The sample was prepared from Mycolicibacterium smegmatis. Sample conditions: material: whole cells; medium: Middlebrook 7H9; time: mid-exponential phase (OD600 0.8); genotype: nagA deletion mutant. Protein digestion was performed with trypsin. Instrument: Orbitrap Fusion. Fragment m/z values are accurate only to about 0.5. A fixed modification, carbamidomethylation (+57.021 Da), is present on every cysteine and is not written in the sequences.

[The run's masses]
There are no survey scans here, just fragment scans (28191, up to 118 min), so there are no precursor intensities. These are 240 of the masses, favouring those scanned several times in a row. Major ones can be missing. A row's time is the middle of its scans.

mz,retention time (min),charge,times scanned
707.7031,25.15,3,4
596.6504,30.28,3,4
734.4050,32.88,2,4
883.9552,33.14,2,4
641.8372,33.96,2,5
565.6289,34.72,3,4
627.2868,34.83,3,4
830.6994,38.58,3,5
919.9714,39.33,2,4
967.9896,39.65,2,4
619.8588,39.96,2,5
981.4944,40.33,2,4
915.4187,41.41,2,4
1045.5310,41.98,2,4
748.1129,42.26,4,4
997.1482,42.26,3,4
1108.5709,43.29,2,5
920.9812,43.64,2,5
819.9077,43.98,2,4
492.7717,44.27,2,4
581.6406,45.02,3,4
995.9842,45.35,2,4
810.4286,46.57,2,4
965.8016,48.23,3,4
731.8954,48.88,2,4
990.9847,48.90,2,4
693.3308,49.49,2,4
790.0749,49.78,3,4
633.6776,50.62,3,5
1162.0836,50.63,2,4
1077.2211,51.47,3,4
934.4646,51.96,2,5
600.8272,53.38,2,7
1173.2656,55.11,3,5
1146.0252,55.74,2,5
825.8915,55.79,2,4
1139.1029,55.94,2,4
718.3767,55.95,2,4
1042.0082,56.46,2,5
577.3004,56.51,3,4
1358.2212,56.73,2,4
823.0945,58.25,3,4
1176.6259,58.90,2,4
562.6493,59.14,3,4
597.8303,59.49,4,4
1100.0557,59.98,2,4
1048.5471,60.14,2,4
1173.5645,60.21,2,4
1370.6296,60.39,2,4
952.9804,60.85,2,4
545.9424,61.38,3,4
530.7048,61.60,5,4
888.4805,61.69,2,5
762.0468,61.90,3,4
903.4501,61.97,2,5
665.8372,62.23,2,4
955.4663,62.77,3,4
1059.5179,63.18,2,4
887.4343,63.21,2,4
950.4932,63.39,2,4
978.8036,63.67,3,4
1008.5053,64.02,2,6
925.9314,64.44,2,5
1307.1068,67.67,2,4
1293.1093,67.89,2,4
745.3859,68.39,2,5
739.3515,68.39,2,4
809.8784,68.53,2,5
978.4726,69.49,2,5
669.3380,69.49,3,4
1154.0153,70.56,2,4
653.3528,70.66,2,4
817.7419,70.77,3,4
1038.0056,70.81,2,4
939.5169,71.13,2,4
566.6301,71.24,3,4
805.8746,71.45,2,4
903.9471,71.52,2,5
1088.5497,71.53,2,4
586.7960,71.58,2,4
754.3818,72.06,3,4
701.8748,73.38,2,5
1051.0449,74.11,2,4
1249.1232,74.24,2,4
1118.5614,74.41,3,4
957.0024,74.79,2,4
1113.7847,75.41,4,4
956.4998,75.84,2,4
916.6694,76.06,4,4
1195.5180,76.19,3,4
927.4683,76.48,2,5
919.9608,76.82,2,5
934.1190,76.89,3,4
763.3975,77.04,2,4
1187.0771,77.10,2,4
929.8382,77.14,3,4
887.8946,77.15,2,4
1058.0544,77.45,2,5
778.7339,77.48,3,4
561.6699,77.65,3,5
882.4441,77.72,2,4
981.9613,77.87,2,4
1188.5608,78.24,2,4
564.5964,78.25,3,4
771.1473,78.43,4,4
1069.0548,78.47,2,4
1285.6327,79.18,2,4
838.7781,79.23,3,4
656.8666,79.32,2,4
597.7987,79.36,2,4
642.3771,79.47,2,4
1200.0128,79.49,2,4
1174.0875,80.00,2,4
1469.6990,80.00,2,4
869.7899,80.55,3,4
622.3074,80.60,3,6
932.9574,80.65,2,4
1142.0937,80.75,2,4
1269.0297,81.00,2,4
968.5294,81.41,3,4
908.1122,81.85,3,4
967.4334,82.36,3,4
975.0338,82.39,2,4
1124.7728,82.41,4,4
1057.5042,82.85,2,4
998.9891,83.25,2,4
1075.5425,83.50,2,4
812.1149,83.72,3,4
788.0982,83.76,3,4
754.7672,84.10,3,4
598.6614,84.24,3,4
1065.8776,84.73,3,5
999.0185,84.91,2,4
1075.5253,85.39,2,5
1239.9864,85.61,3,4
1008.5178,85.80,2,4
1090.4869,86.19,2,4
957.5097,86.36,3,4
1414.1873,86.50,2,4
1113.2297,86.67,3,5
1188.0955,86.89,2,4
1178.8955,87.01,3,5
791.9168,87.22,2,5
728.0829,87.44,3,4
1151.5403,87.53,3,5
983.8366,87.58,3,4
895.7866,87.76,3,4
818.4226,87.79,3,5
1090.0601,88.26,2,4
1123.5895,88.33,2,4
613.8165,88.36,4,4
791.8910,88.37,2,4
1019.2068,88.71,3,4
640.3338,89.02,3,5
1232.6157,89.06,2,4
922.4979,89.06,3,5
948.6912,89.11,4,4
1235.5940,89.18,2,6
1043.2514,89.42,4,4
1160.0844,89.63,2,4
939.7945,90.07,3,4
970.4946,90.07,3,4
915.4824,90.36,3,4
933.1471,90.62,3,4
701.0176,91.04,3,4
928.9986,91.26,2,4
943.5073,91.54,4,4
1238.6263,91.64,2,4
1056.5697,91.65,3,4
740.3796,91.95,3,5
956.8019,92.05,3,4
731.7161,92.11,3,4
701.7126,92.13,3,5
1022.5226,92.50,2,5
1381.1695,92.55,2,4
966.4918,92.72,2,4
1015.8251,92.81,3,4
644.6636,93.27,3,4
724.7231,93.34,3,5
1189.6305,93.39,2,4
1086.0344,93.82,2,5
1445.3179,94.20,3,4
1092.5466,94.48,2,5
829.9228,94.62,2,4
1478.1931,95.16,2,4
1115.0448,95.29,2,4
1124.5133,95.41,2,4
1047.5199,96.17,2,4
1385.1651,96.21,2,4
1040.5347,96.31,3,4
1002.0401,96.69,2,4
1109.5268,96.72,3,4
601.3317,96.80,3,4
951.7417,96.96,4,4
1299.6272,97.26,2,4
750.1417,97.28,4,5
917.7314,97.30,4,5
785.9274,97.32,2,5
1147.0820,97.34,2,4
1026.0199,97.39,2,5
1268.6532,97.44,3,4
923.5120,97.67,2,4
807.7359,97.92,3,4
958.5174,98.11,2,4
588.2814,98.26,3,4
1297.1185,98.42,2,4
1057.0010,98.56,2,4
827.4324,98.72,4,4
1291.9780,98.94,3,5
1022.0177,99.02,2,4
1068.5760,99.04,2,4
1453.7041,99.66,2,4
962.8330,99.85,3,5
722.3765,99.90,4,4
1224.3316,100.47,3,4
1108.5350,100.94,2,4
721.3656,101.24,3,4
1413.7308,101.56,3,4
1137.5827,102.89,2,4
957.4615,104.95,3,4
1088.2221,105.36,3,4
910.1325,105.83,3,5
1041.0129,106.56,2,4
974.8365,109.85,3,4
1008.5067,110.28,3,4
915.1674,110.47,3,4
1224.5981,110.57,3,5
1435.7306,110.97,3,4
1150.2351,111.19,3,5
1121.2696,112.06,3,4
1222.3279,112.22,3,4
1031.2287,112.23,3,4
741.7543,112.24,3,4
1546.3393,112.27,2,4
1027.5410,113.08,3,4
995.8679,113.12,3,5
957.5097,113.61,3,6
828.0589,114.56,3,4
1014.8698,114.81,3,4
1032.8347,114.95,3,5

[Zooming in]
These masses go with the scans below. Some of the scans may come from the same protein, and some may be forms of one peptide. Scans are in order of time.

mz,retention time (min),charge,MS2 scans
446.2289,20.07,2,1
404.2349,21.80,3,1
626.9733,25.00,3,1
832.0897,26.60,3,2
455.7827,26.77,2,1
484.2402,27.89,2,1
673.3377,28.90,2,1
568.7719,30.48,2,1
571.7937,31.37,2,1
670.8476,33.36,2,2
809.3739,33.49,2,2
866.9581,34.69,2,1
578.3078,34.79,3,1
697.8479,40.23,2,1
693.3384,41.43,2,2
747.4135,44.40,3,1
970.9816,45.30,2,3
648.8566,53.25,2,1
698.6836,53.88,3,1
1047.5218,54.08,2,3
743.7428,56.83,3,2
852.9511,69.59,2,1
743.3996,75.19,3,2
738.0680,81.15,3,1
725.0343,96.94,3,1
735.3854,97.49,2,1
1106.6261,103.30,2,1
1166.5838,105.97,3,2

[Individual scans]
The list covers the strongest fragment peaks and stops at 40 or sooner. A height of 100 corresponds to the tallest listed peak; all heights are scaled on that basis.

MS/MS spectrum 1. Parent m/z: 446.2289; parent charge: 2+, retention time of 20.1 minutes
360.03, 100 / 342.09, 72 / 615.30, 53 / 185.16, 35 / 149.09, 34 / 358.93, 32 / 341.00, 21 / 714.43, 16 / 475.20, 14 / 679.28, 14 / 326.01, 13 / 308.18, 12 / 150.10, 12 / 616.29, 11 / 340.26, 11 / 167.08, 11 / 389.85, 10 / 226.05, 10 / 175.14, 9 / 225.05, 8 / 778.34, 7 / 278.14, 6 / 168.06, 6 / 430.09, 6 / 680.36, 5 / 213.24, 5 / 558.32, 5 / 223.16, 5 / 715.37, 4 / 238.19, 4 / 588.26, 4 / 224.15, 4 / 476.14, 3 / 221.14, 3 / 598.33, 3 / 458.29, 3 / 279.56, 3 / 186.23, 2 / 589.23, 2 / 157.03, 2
Identified fragments:
157.03	y1-H2O
175.14	y1
185.16	a2
213.24	b2
340.26	y5++
389.85	y6++
458.29	y3-NH3
475.20	y3
476.14	y3 13C
679.28	y5
680.36	y5 13C
778.34	y6
Peptide matches: {"IVGM[Oxidation]HYR": 0.98}
Source protein: UPF0336 protein MSMEG_1340 (MSMEG_1340, A0QS40)

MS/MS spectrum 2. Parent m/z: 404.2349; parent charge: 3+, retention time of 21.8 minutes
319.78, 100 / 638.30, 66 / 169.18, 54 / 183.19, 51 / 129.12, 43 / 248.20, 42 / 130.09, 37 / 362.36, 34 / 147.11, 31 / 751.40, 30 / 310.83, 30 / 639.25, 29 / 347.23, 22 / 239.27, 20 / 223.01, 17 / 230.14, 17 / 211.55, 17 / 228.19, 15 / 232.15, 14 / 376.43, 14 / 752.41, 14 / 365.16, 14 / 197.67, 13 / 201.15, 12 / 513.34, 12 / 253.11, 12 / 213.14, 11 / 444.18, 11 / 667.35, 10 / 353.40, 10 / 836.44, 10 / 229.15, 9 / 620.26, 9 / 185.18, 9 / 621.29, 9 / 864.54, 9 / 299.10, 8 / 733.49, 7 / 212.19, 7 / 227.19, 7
Identified fragments:
129.12	a1 or y1-H2O
147.11	y1
183.19	b3++
211.55	b4++
228.19	b2
230.14	y2-H2O
248.20	y2
253.11	b5-H2O++
310.83	b6-H2O++
319.78	b6++
347.23	y3
365.16	b3
376.43	b7++
620.26	b6-H2O
638.30	b6
639.25	b6 13C
733.49	b7-H2O
751.40	b7
752.41	b7 13C
864.54	b8
Peptide matches: {"RAHGTDIIVTK": 0.99}
Source protein: UPF0336 protein MSMEG_1340 (MSMEG_1340, A0QS40)

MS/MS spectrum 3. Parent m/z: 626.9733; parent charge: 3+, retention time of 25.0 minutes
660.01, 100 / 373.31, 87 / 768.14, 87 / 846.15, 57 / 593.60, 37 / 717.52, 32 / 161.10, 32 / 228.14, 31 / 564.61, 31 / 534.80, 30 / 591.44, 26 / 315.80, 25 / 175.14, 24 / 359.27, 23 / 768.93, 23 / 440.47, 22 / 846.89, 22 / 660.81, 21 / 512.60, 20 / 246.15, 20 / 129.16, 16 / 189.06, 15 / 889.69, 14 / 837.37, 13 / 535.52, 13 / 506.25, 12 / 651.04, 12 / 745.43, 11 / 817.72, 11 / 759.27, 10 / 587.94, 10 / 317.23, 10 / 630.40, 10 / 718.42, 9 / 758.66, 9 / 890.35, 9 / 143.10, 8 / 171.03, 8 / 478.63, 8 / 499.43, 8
Identified fragments:
161.10	a2
171.03	b2-H2O
175.14	y1
189.06	b2
228.14	b3-H2O
246.15	b3
315.80	y5++
317.23	a4
359.27	y3
373.31	y6++
440.47	y11+++
478.63	y12+++
499.43	y8++
512.60	y13+++
534.80	y9++
564.61	y15+++
591.44	y10++
593.60	y16+++
630.40	y5
651.04	y11-H2O++
660.01	y11++
717.52	y12++
745.43	y6
768.14	y13++
817.72	y14++
846.15	y15++
889.69	y16++
Peptide matches: {"TSGVTDHLAHDDRDALR": 0.99}
Source protein: Carboxyl transferase domain protein (MSMEG_4717, A0R1D9)

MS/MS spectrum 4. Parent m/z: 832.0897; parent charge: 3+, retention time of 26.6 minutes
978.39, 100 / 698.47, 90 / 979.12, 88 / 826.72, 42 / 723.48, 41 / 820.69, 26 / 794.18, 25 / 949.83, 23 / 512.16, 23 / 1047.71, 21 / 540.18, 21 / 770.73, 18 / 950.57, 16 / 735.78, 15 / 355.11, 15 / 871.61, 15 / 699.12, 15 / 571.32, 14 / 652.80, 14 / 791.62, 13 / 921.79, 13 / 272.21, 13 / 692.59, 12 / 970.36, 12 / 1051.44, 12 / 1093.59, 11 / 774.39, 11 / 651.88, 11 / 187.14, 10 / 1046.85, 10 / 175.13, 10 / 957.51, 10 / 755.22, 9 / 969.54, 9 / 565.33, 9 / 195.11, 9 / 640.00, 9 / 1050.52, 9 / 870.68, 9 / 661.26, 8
Identified fragments:
175.13	y1
187.14	b2
272.21	y2
512.16	a5
540.18	b5
565.33	y4
698.47	y20+++
755.22	b8
774.39	b16++ or b23+++
791.62	y14++
870.68	y16++
949.83	y18++
978.39	y19++
1046.85	y20++
1050.52	b11
Peptide matches: {"DASEHGGTTGHPATVEVAVIHRPR": 0.90}
Source protein: 8-oxo-(d)GTP phosphatase (mutT1, A0QUZ2)

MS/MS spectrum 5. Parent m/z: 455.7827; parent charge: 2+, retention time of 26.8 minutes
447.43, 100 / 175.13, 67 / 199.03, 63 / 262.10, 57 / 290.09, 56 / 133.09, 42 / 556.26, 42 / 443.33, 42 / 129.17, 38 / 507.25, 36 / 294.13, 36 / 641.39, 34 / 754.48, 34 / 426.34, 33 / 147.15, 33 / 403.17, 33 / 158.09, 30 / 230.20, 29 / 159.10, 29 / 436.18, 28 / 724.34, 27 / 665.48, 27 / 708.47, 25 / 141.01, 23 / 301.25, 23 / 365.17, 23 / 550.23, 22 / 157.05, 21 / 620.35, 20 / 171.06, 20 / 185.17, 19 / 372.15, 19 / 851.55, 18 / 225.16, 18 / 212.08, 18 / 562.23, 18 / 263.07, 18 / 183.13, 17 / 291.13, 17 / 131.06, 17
Identified fragments:
129.17	a1
157.05	y1-H2O
175.13	y1
436.18	b4-H2O
641.39	y6
665.48	b6
708.47	a7
754.48	y7
Peptide matches: {"RLALPNAR": 0.95}
Source protein: ATP-dependent Clp protease proteolytic subunit (clpP, I7GDX1)

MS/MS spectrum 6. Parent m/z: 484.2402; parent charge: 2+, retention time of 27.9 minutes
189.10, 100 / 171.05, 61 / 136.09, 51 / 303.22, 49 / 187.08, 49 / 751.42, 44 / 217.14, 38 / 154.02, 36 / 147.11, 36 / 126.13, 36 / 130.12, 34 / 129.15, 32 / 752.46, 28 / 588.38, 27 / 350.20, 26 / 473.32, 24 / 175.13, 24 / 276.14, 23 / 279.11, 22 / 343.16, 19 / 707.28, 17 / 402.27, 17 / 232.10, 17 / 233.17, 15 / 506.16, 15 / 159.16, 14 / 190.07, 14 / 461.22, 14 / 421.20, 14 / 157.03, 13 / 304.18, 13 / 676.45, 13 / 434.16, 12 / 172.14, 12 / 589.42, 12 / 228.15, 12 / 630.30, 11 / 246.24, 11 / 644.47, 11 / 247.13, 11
Identified fragments:
129.15	y1-H2O
130.12	y1-NH3
136.09	immonium Y
147.11	y1
189.10	a2
217.14	b2
228.15	y2-H2O
246.24	y2
303.22	y3
402.27	y4
473.32	y5
588.38	y6
589.42	y6 13C
751.42	y7
Peptide matches: {"SEYDAVGVK": 0.99}
Source protein: Oxidoreductase (MSMEI_2458, I7G6S5)

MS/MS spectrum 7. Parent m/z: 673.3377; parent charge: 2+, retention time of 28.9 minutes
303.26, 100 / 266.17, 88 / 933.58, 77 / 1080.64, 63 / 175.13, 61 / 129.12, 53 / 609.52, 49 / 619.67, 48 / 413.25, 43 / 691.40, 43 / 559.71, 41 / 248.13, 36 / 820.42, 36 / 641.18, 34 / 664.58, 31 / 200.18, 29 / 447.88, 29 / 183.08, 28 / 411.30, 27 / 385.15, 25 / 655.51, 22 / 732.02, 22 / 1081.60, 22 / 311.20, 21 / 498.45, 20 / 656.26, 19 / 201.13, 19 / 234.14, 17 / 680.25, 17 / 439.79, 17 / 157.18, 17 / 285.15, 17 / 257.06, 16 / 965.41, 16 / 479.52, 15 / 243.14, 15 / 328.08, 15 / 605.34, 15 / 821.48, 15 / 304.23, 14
Identified fragments:
129.12	b2
157.18	y1-H2O
175.13	y1
248.13	b3-H2O
266.17	b3
303.26	y2
385.15	a4
413.25	b4
609.52	y9++
655.51	b6
664.58	p-H2O++
691.40	y5
820.42	y6
821.48	y6 13C
933.58	y7
1080.64	y8
1081.60	y8 13C
Peptide matches: {"GAHFIELCDKR": 0.99}
Source protein: Carboxyl transferase domain protein (MSMEG_4717, A0R1D9)

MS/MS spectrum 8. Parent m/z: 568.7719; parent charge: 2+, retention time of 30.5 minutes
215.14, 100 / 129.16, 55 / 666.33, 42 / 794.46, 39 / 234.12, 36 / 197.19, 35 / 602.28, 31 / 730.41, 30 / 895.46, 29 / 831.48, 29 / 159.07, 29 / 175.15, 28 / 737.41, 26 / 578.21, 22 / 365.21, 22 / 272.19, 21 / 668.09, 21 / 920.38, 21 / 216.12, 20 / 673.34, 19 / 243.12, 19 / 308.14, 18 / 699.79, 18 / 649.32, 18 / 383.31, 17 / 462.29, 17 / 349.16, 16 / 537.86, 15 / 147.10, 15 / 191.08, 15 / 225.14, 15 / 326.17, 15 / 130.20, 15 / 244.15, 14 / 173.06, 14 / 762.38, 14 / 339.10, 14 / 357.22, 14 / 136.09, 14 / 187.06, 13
Identified fragments:
175.15	y1
215.14	y2-NH3
272.19	y3-NH3
357.22	b4-H2O
578.21	y6
649.32	y7
762.38	y8
920.38	y10
Peptide matches: {"ESGTLAAMSGGR": 0.90}
Source protein: Oxidoreductase (MSMEI_2458, I7G6S5)

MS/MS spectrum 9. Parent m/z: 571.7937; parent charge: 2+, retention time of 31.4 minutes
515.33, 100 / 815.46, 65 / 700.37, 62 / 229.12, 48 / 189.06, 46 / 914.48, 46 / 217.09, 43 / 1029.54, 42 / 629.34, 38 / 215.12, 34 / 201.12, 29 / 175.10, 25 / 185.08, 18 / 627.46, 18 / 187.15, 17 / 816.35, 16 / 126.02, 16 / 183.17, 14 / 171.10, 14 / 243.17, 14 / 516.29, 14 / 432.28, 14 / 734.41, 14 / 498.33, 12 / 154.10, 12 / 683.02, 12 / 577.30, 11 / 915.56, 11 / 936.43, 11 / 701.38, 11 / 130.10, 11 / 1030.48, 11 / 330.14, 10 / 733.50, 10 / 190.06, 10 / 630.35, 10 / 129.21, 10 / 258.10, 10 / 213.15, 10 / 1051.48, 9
Identified fragments:
175.10	y1
201.12	a2
229.12	b2
258.10	y5++
330.14	y3-NH3
498.33	y5-NH3
515.33	y5
516.29	y5 13C
629.34	y6
630.35	y6 13C
700.37	y7
701.38	y7 13C
815.46	y8
816.35	y8 13C
914.48	y9
915.56	y9 13C
1029.54	y10
1030.48	y10 13C
Peptide matches: {"IDVDANPATAR": 0.99}
Source protein: Thioredoxin (trxA, I7GGS5)

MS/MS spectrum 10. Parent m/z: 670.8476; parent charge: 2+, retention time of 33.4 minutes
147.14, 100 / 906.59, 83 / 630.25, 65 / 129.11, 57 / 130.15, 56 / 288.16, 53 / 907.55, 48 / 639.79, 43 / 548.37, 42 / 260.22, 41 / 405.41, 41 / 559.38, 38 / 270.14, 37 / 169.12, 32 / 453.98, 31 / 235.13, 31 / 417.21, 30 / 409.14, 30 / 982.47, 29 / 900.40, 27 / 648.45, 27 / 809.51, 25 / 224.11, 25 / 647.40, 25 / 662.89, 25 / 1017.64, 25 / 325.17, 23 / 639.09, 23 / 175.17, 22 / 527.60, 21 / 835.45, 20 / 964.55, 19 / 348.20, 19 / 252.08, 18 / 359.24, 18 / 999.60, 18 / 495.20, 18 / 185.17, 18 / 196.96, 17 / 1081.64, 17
Identified fragments:
129.11	y1-H2O
147.14	y1
260.22	y2
270.14	b3-H2O
288.16	b3
359.24	y3
405.41	y7++
417.21	b4-H2O
453.98	y8++
527.60	y9++
559.38	y5
809.51	y7
835.45	b8-H2O
906.59	y8
907.55	y8 13C
982.47	b9
1081.64	b10
Peptide matches: {"ESAM[Oxidation]PHLAEVIK": 0.99}
Source protein: Oxidoreductase (MSMEI_2458, I7G6S5)

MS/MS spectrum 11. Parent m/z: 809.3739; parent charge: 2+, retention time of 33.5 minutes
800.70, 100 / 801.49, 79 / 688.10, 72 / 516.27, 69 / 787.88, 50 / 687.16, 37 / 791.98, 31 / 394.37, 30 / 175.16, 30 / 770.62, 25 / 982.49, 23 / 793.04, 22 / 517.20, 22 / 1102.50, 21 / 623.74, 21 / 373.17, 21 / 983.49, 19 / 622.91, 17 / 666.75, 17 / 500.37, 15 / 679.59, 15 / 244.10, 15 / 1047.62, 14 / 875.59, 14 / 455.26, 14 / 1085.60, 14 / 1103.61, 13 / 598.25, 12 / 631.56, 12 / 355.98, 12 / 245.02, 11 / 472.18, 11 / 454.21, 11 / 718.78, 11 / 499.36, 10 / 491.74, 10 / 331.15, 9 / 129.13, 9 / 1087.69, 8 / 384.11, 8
Identified fragments:
175.16	y1
244.10	b2
373.17	b3
394.37	y6++
454.21	b4-H2O
455.26	b4-NH3
472.18	b4
500.37	y8++
516.27	y4
517.20	y4 13C
688.10	y11++
800.70	p-H2O++
982.49	y8-NH3
1102.50	b9
1103.61	b9 13C
Peptide matches: {"QDEVFPDRDHFGR": 0.99}
Source protein: Carboxyl transferase domain protein (MSMEG_4717, A0R1D9)

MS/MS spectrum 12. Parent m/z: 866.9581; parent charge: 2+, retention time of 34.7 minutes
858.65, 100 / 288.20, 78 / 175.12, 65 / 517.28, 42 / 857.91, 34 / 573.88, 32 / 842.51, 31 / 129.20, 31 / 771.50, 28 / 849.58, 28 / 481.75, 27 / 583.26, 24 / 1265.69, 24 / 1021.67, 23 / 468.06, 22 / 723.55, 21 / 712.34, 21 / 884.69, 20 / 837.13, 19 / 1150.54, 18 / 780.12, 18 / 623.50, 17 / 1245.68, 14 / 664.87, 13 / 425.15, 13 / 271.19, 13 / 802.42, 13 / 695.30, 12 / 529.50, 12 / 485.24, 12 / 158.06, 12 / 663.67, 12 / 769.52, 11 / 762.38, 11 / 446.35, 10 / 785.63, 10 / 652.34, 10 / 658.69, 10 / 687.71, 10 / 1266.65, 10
Identified fragments:
158.06	y1-NH3 or b2-NH3
175.12	y1 or b2
271.19	y2-NH3
288.20	y2
481.75	b8++
517.28	b9++
573.88	b10++
583.26	b5
623.50	b11++
695.30	b6-NH3
712.34	b6
723.55	b13++
771.50	y7
780.12	y13++ or b14++
857.91	p-H2O++
884.69	y8
1021.67	y9
1150.54	y10
1245.68	b11
1265.69	y11
1266.65	y11 13C
Peptide matches: {"SSHRDEHLALVAELR": 0.99}
Source protein: Carboxyl transferase domain protein (MSMEG_4717, A0R1D9)

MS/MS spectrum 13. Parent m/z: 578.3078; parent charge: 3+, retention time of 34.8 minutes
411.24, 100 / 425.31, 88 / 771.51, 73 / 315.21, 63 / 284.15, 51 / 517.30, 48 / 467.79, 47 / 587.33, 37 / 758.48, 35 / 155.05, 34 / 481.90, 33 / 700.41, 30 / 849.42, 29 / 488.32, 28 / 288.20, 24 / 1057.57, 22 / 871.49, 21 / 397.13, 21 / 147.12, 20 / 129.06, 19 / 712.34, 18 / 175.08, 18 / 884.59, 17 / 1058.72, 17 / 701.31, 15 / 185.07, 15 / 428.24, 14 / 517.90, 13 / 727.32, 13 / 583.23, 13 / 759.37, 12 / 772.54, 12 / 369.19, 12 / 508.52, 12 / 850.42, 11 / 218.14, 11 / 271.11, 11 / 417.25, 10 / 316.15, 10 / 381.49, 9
The same neutral mass as scan 12, in a different charge state and at about the same time. Recurring here: that scan's b5, b6, b8++, b9++, y2, y7 and y8.
Identified fragments:
147.12	a2
175.08	y1 or b2
271.11	y2-NH3
284.15	a3
288.20	y2
417.25	y3
425.31	b7++
481.90	b8++
488.32	y4
517.30	b9++
583.23	b5
587.33	y5
700.41	y6
701.31	y6 13C
712.34	b6
771.51	y7
772.54	y7 13C
849.42	b7
850.42	b7 13C
884.59	y8
Peptide matches: {"SSHRDEHLALVAELR": 0.99}
Source protein: Carboxyl transferase domain protein (MSMEG_4717, A0R1D9)

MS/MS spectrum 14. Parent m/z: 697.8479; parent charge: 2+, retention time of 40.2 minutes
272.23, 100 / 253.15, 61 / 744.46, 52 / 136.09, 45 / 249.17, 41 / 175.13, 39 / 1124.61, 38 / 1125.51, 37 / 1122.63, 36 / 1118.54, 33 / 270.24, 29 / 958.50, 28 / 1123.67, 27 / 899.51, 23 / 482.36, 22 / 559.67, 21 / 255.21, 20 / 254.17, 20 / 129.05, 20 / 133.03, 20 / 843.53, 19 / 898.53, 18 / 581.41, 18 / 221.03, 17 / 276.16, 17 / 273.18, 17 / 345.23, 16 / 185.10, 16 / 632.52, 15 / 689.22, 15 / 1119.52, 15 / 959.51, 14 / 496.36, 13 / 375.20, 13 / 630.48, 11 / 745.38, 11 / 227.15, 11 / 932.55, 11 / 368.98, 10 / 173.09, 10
Identified fragments:
136.09	immonium Y
175.13	y1
249.17	a2
345.23	y3
482.36	y4
581.41	y5
632.52	y10-H2O++
744.46	y6
745.38	y6 13C
843.53	y7
958.50	y8
959.51	y8 13C
1118.54	y9
1119.52	y9 13C
Peptide matches: {"LYCDVYVHAVR": 0.99}
Source protein: UPF0336 protein MSMEG_1340 (MSMEG_1340, A0QS40)

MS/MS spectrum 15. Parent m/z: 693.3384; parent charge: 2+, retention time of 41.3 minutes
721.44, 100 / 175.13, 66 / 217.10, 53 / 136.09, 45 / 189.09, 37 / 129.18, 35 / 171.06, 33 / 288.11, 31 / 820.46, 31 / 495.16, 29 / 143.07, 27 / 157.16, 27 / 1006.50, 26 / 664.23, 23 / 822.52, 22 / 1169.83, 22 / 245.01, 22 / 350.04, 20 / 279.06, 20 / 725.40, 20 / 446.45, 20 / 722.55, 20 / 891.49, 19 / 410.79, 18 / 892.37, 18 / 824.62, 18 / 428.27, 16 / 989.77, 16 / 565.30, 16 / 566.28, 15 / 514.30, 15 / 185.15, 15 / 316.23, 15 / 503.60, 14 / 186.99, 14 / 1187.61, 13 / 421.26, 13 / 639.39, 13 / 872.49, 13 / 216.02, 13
Against scan 6, the neutral mass is about 418.20 Da heavier. Shared peaks include scan 6's b2. Moved by the same mass: that scan's y1 to 565.30 (y4 here), y3 to 721.44 (y6 here), y4 to 820.46 (y7 here), y5 to 891.49 (y8 here), y6 to 1006.50 (y9 here).
Identified fragments:
136.09	immonium Y
157.16	y1-H2O
175.13	y1
189.09	a2
217.10	b2
410.79	y7++
446.45	y8++
495.16	b4
565.30	y4
721.44	y6
722.55	y6 13C
820.46	y7
891.49	y8
1006.50	y9
Peptide matches: {"SEYDAVGVKFDR": 0.99}
Source protein: Oxidoreductase (MSMEI_2458, I7G6S5)

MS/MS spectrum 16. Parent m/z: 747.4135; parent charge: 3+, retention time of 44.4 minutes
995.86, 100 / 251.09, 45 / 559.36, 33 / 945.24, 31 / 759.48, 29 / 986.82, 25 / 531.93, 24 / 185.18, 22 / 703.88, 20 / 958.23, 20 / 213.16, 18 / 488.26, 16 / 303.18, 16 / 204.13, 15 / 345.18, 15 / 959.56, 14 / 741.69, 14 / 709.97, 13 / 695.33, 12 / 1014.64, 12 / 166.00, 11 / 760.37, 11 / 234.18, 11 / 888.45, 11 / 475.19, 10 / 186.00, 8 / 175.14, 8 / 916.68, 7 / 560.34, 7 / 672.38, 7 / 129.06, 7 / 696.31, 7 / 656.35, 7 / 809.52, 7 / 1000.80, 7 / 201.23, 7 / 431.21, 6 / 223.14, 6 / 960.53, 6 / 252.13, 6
Identified fragments:
175.14	y1
223.14	a2
251.09	b2
345.18	y3
431.21	y11+++
475.19	b9++ or y8++
531.93	y9++
559.36	y5
560.34	y5 13C
656.35	y6
709.97	y19+++
741.69	p-H2O+++
809.52	y14++
916.68	y16++
945.24	y17++
995.86	y18++
Peptide matches: {"LHTGTLVLNNDLRHPVDVAR": 0.99}
Source protein: Oxidoreductase (MSMEI_2458, I7G6S5)

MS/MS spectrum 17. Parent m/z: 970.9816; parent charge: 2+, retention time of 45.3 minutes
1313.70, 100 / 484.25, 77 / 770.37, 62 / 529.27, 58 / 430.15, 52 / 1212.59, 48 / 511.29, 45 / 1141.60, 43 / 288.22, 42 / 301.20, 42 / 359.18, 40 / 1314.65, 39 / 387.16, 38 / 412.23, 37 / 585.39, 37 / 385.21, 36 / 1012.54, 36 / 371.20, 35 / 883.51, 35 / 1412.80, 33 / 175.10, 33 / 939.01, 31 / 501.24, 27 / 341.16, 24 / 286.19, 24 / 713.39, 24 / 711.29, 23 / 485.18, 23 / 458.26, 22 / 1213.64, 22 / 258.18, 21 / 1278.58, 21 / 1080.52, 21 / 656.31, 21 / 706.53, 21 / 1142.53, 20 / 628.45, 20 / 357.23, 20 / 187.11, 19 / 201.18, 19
Identified fragments:
301.20	b4
371.20	y3
412.23	b5-H2O
430.15	b5
484.25	y4
485.18	y4 13C
501.24	a6
511.29	b6-H2O
529.27	b6
628.45	b7
656.31	y6
711.29	b8-H2O
713.39	y7
770.37	y8
883.51	y9
1012.54	y10
1141.60	y11
1142.53	y11 13C
1212.59	y12
1213.64	y12 13C
1313.70	y13
1314.65	y13 13C
1412.80	y14
Peptide matches: {"AATGEVVTAEELGGGDLHSK": 0.99}
Source protein: Carboxyl transferase domain protein (MSMEG_4717, A0R1D9)

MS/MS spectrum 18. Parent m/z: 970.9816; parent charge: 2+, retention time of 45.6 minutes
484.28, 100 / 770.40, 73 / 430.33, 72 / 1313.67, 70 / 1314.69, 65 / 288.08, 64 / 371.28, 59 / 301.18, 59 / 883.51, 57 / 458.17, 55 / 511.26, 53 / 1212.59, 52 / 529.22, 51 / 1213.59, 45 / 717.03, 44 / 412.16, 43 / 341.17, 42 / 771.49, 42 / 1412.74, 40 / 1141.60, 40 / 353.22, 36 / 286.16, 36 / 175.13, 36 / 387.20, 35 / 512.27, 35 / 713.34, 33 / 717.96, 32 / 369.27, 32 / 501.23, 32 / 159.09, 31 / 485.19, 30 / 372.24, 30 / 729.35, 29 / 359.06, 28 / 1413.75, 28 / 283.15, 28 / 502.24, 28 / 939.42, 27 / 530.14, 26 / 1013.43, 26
The same precursor as scan 17 and at about the same time. The peaks in common include that scan's y4, y7, y8, y9, y11, y12, y13 and y14.
Identified fragments:
283.15	b4-H2O
301.18	b4
371.28	y3
412.16	b5-H2O
430.33	b5
484.28	y4
485.19	y4 13C
511.26	b6-H2O
529.22	b6
713.34	y7
729.35	b8
770.40	y8
771.49	y8 13C
883.51	y9
1141.60	y11
1212.59	y12
1213.59	y12 13C
1313.67	y13
1314.69	y13 13C
1412.74	y14
1413.75	y14 13C
Peptide matches: {"AATGEVVTAEELGGGDLHSK": 0.99}
Source protein: Carboxyl transferase domain protein (MSMEG_4717, A0R1D9)

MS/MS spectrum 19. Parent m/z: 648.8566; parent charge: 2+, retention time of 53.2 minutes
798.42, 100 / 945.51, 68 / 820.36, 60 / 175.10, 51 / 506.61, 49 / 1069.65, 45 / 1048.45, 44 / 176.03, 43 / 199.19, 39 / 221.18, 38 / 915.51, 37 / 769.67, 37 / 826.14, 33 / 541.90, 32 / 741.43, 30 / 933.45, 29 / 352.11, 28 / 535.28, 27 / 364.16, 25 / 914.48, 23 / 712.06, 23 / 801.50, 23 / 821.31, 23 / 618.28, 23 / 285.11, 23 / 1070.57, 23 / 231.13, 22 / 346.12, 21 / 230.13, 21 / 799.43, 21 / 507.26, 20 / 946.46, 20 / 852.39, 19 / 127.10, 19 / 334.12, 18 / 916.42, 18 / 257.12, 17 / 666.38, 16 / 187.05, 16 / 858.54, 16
Identified fragments:
175.10	y1
187.05	a2
334.12	b3-H2O
352.11	b3
541.90	y10++
741.43	y7
798.42	y8
799.43	y8 13C
945.51	y9
946.46	y9 13C
Peptide matches: {"LTHFGPAGLLDR": 0.90}
Source protein: Oxidoreductase (MSMEI_2458, I7G6S5)

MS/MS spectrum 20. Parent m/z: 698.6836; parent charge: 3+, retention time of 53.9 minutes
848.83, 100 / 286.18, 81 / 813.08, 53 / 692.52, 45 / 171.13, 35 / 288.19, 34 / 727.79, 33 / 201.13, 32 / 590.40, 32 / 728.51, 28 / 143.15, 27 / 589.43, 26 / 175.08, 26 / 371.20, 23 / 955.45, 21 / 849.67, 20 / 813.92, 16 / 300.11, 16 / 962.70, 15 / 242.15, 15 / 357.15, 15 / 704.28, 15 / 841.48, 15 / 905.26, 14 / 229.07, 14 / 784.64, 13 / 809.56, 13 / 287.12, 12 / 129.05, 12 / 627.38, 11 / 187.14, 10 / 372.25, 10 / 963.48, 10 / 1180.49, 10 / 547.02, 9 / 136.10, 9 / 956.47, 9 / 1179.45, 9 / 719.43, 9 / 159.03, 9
Identified fragments:
143.15	a2
171.13	b2
175.08	y1
286.18	b3
288.19	y2
371.20	a4
547.02	y9++
589.43	y5
590.40	y10++
627.38	b13++
692.52	y12++
704.28	y6
727.79	y13++
784.64	y14++
813.08	y15++
841.48	y7
848.83	y16++
905.26	y17++
955.45	y8
956.47	y8 13C
962.70	y18++
1179.45	y10
Peptide matches: {"VADIAGLAGFSHNHDATEIR": 0.99}
Source protein: Oxidoreductase (MSMEI_2458, I7G6S5)

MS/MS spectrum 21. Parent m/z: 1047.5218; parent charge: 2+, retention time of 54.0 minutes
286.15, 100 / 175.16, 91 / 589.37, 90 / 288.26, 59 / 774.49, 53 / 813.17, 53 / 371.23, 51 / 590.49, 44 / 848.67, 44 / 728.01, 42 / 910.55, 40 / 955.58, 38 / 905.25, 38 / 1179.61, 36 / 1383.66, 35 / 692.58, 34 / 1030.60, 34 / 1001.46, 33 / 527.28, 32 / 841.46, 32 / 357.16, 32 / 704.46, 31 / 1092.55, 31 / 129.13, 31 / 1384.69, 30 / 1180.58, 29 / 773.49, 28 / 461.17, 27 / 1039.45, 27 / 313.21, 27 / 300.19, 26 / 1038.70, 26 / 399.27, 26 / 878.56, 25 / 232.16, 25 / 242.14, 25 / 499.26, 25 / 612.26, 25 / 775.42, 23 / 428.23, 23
Same neutral mass as scan 20, at another charge and at about the same time. The peaks in common include that scan's y7, y8, y10, y12++, y13++, y15++, y16++ and y17++.
Identified fragments:
175.16	y1
286.15	b3
288.26	y2
371.23	a4
399.27	b4
499.26	a6
527.28	b6
589.37	y5
590.49	y5 13C
692.58	y12++
704.46	y6
728.01	y13++
813.17	y15++
841.46	y7
848.67	y16++
905.25	y17++
955.58	y8
1038.70	p-H2O++
1039.45	p-NH3++
1092.55	y9
1179.61	y10
1180.58	y10 13C
1383.66	y12
1384.69	y12 13C
Peptide matches: {"VADIAGLAGFSHNHDATEIR": 0.99}
Source protein: Oxidoreductase (MSMEI_2458, I7G6S5)

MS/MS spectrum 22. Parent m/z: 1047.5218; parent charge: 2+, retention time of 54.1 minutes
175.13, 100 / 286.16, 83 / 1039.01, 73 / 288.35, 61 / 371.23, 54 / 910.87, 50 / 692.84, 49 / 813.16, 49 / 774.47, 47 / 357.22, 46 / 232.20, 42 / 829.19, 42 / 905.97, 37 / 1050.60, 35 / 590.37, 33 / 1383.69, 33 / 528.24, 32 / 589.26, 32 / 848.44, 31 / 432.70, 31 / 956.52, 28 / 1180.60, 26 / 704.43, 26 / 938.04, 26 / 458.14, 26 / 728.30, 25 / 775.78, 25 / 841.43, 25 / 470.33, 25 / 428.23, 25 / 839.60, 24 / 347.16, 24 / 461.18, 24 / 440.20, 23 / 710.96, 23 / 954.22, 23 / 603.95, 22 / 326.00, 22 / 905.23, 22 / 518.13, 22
The same precursor as scan 21 and at about the same time. Shared peaks include that scan's y5, y6, y7, y12, y13++, y15++, y16++ and y17++.
Identified fragments:
175.13	y1
286.16	b3
288.35	y2
371.23	a4
470.33	b5
518.13	y4
589.26	y5
590.37	y10++
704.43	y6
728.30	y13++
813.16	y15++
839.60	b17++ or y16-H2O++
841.43	y7
848.44	y16++
905.23	y17++
1039.01	p-H2O++
1383.69	y12
Peptide matches: {"VADIAGLAGFSHNHDATEIR": 0.99}
Source protein: Oxidoreductase (MSMEI_2458, I7G6S5)

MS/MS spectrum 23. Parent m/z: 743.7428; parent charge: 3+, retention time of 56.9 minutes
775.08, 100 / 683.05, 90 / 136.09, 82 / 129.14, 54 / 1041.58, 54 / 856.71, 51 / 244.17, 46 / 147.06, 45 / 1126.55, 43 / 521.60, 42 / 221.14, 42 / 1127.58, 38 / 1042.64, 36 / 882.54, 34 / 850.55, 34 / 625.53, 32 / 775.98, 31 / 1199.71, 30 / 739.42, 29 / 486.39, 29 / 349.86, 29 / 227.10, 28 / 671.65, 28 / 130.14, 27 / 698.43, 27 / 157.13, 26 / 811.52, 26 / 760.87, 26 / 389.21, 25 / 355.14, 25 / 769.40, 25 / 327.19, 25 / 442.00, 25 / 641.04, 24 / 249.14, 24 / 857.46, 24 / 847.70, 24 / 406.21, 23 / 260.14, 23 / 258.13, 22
Identified fragments:
129.14	y1-H2O
147.06	y1
349.86	b7++
406.21	b8++
641.04	b13++
698.43	b7
811.52	b8
850.55	y8
Peptide matches: {"IHGHPVGIIANNGVLFGESAVK": 0.60, "other": 0.40}
Source protein: Carboxyl transferase domain protein (MSMEG_4717, A0R1D9), if the peptide is right

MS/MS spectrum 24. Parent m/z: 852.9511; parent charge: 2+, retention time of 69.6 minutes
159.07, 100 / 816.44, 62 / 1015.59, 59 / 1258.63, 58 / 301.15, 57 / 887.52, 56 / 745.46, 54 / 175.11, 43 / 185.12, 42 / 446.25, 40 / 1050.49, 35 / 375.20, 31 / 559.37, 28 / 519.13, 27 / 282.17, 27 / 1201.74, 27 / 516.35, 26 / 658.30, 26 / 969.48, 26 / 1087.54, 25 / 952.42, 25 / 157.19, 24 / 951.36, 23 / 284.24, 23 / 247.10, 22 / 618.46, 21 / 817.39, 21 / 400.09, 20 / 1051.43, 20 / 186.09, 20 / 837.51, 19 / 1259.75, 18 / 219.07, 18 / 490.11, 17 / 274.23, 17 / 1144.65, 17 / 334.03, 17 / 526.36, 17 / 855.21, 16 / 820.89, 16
Identified fragments:
157.19	y1-H2O
175.11	y1
274.23	y2
282.17	b3-H2O
375.20	y3
446.25	y4
559.37	y5
658.30	y6
745.46	y7
816.44	y8
817.39	y8 13C
887.52	y9
1015.59	y10
1144.65	y11
1201.74	y12
1258.63	y13
1259.75	y13 13C
Peptide matches: {"ISVM[Oxidation]GGEQAASVLATVR": 0.99}
Source protein: Carboxyl transferase domain protein (MSMEG_4717, A0R1D9)

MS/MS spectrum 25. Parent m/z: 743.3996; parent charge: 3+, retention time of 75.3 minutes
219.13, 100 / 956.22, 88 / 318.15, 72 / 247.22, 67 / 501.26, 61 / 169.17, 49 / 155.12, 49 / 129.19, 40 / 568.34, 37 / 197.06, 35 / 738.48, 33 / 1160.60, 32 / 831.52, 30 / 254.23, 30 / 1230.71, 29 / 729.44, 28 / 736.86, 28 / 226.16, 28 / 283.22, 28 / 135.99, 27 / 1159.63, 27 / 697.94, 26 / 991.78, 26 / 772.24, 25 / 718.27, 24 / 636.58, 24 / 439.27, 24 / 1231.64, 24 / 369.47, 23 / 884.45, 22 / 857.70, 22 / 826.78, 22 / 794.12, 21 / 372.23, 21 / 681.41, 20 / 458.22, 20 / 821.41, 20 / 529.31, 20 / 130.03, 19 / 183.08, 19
Identified fragments:
129.19	y1-H2O
219.13	a2
247.22	b2
318.15	b3
736.86	y14++
831.52	y8
956.22	y18++
991.78	y19++
1159.63	y11
1230.71	y12
1231.64	y12 13C
Peptide matches: {"M[Oxidation]VAPVLEEIAAEKGDQLTVAK": 0.90}
Source protein: Thioredoxin (trxA, I7GGS5)

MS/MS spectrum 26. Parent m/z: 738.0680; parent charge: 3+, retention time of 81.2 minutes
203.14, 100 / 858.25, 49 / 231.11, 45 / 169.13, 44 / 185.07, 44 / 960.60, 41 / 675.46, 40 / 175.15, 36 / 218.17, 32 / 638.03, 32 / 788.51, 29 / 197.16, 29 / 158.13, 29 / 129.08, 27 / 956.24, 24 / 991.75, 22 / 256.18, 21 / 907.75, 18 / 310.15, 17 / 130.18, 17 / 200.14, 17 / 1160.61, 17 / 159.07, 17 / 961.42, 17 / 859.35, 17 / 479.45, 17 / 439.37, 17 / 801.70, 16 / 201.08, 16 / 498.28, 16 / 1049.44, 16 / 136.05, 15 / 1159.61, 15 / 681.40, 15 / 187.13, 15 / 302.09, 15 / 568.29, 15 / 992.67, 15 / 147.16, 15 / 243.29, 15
Against scan 25, this peptide measures about 15.99 Da lighter. Recurring here: that scan's y11, y18++ and y19++. Moved by the same mass: scan 25's b2 to 231.11, b3 to 302.09.
Identified fragments:
129.08	y1-H2O
147.16	y1
200.14	y2-H2O or b4++
203.14	a2
218.17	y2
231.11	b2
302.09	b3
498.28	b5
638.03	y18+++
801.70	y15++
858.25	y16++
907.75	y17++
956.24	y18++
991.75	y19++
1159.61	y11
Peptide matches: {"MVAPVLEEIAAEKGDQLTVAK": 0.90}
Source protein: Thioredoxin (trxA, I7GGS5)

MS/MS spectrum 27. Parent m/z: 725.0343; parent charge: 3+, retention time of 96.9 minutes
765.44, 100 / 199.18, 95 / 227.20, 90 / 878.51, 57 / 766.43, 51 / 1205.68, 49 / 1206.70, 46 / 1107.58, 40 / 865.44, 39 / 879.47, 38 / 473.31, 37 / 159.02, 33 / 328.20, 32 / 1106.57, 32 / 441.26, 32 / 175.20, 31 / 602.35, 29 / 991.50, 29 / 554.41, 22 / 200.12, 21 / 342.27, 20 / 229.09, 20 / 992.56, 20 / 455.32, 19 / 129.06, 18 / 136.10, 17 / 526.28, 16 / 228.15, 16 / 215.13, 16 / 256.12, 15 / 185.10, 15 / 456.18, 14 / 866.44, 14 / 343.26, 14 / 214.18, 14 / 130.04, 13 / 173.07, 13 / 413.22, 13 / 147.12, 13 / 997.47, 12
Identified fragments:
136.10	immonium Y
175.20	y1
214.18	b4++
229.09	b2
328.20	b3
413.22	b8++
526.28	b5
602.35	y6-H2O
Peptide matches: {"IDVVVNNAGGSPYVPASEASAR": 0.60, "other": 0.40}
Source protein: Short-chain dehydrogenase/reductase SDR (MSMEI_5839, I7G9K9), if the peptide is right

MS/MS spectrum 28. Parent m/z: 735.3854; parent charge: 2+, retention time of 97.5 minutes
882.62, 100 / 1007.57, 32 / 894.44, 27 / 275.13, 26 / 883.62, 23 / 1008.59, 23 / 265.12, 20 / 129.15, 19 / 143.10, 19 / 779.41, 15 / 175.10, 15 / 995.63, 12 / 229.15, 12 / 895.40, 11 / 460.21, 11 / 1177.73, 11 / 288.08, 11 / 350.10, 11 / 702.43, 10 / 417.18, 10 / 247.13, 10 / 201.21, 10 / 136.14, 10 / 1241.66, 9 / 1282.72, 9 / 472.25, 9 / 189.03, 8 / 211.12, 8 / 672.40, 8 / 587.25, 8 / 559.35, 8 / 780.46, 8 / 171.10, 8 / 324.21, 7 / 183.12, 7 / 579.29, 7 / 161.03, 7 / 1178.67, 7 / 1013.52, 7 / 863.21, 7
Identified fragments:
136.14	immonium Y
175.10	y1
265.12	a2
275.13	b2-H2O
350.10	b3
559.35	b5-NH3
579.29	y4
779.41	y6
780.46	y6 13C
894.44	y7
895.40	y7 13C
1007.57	y8
1008.59	y8 13C
1177.73	y10
1178.67	y10 13C
Peptide matches: {"EYGIIDTVLQYR": 0.99}
Source protein: ATP-dependent Clp protease proteolytic subunit (clpP, I7GDX1)

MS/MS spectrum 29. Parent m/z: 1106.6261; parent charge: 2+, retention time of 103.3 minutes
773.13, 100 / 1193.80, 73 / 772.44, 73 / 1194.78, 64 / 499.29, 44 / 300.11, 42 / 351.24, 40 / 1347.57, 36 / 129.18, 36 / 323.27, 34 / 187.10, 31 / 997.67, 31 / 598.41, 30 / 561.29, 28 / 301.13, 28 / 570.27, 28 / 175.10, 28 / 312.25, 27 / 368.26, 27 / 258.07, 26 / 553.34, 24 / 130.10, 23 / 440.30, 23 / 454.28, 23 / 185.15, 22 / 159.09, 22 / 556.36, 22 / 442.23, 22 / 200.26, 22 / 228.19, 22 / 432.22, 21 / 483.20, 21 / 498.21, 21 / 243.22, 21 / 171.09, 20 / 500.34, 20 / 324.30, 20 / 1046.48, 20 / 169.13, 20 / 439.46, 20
Identified fragments:
129.18	b2
175.10	y1
200.26	b3
368.26	b5-H2O
499.29	b6
561.29	y6
598.41	b7
772.44	y16++
997.67	y10
1193.80	y12
1194.78	y12 13C
Peptide matches: {"GAAGELVAPPGVPVPLLIGGNGTR": 0.90}
Source protein: Oxidoreductase (MSMEI_2458, I7G6S5)

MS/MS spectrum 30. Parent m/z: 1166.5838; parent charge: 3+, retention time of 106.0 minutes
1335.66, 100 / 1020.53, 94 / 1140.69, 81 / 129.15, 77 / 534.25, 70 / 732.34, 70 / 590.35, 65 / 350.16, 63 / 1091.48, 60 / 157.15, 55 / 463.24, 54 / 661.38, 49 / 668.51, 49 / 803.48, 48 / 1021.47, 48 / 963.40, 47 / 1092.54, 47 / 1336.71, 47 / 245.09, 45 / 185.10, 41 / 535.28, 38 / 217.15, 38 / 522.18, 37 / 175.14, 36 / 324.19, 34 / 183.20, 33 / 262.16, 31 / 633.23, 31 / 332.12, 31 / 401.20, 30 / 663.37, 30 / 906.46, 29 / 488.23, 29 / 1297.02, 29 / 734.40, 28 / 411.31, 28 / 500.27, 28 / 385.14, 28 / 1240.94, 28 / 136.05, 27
Identified fragments:
129.15	a2
157.15	b2
175.14	y1
262.16	y2
401.20	b4
488.23	b5
590.35	y6
661.38	y7
668.51	y14++
732.34	y8
803.48	y9
906.46	b9
963.40	y10
1020.53	y11
1021.47	y11 13C
1091.48	y12 or y22++
1297.02	y26++
1335.66	y14
1336.71	y14 13C
Peptide matches: {"GVEDSGFDVLTVPDHIAPILSPFAGCAAAGAVTSR": 0.90}
Source protein: Oxidoreductase (MSMEI_2458, I7G6S5)

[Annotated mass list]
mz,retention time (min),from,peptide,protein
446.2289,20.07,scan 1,IVGM[Oxidation]HYR,UPF0336 protein MSMEG_1340 (A0QS40)
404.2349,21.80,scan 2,RAHGTDIIVTK,UPF0336 protein MSMEG_1340 (A0QS40)
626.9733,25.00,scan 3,TSGVTDHLAHDDRDALR,Carboxyl transferase domain protein (A0R1D9)
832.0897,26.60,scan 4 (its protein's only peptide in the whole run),DASEHGGTTGHPATVEVAVIHRPR,mutT1 (rests on one peptide)
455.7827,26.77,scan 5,RLALPNAR,clpP
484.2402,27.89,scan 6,SEYDAVGVK,Oxidoreductase (I7G6S5)
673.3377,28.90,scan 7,GAHFIELCDKR,Carboxyl transferase domain protein (A0R1D9)
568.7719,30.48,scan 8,ESGTLAAMSGGR,Oxidoreductase (I7G6S5)
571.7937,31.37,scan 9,IDVDANPATAR,trxA
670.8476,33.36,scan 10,ESAM[Oxidation]PHLAEVIK,Oxidoreductase (I7G6S5)
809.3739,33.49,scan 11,QDEVFPDRDHFGR,Carboxyl transferase domain protein (A0R1D9)
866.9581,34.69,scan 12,SSHRDEHLALVAELR,Carboxyl transferase domain protein (A0R1D9)
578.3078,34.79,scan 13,SSHRDEHLALVAELR,Carboxyl transferase domain protein (A0R1D9)
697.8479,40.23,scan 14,LYCDVYVHAVR,UPF0336 protein MSMEG_1340 (A0QS40)
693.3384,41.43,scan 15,SEYDAVGVKFDR,Oxidoreductase (I7G6S5)
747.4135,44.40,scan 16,LHTGTLVLNNDLRHPVDVAR,Oxidoreductase (I7G6S5)
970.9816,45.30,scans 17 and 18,AATGEVVTAEELGGGDLHSK,Carboxyl transferase domain protein (A0R1D9)
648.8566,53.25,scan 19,LTHFGPAGLLDR,Oxidoreductase (I7G6S5)
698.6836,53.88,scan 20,VADIAGLAGFSHNHDATEIR,Oxidoreductase (I7G6S5)
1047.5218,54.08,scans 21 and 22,VADIAGLAGFSHNHDATEIR,Oxidoreductase (I7G6S5)
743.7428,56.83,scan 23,IHGHPVGIIANNGVLFGESAVK (uncertain),"Carboxyl transferase domain protein (A0R1D9), if the peptide is right"
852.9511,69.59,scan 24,ISVM[Oxidation]GGEQAASVLATVR,Carboxyl transferase domain protein (A0R1D9)
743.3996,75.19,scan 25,M[Oxidation]VAPVLEEIAAEKGDQLTVAK,trxA
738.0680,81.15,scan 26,MVAPVLEEIAAEKGDQLTVAK,trxA
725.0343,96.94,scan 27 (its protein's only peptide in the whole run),IDVVVNNAGGSPYVPASEASAR (uncertain),"Short-chain dehydrogenase/reductase SDR (I7G9K9), if the peptide is right (rests on one peptide)"
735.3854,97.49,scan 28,EYGIIDTVLQYR,clpP
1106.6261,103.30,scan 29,GAAGELVAPPGVPVPLLIGGNGTR,Oxidoreductase (I7G6S5)
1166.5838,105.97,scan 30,GVEDSGFDVLTVPDHIAPILSPFAGCAAAGAVTSR,Oxidoreductase (I7G6S5)

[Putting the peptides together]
- Scans 1, 2 and 14: 3 peptides of UPF0336 protein MSMEG_1340 (MSMEG_1340, A0QS40). These scans cover residues 7-13 and 103-124 of its 158 residues.
- Scans 3, 7, 11, 12, 13, 17, 18 and 24: 6 peptides of Carboxyl transferase domain protein (MSMEG_4717, A0R1D9). These scans cover residues 2-16, 139-151, 207-243, 342-352 and 428-444 of its 513 residues. Scan 23 may belong here too.
- Scans 5 and 28: 2 peptides of ATP-dependent Clp protease proteolytic subunit (clpP, I7GDX1). These scans cover residues 128-135 and 200-211 of its 218 residues.
- Scans 6, 8, 10, 15, 16, 19, 20, 21, 22, 29 and 30: 9 peptides of Oxidoreductase (MSMEI_2458, I7G6S5). These scans cover residues 31-97, 109-120, 155-178, 186-217 and 305-316 of its 319 residues.
- Scans 9, 25 and 26: 2 peptides of Thioredoxin (trxA, I7GGS5). These scans cover residues 40-71 of its 110 residues.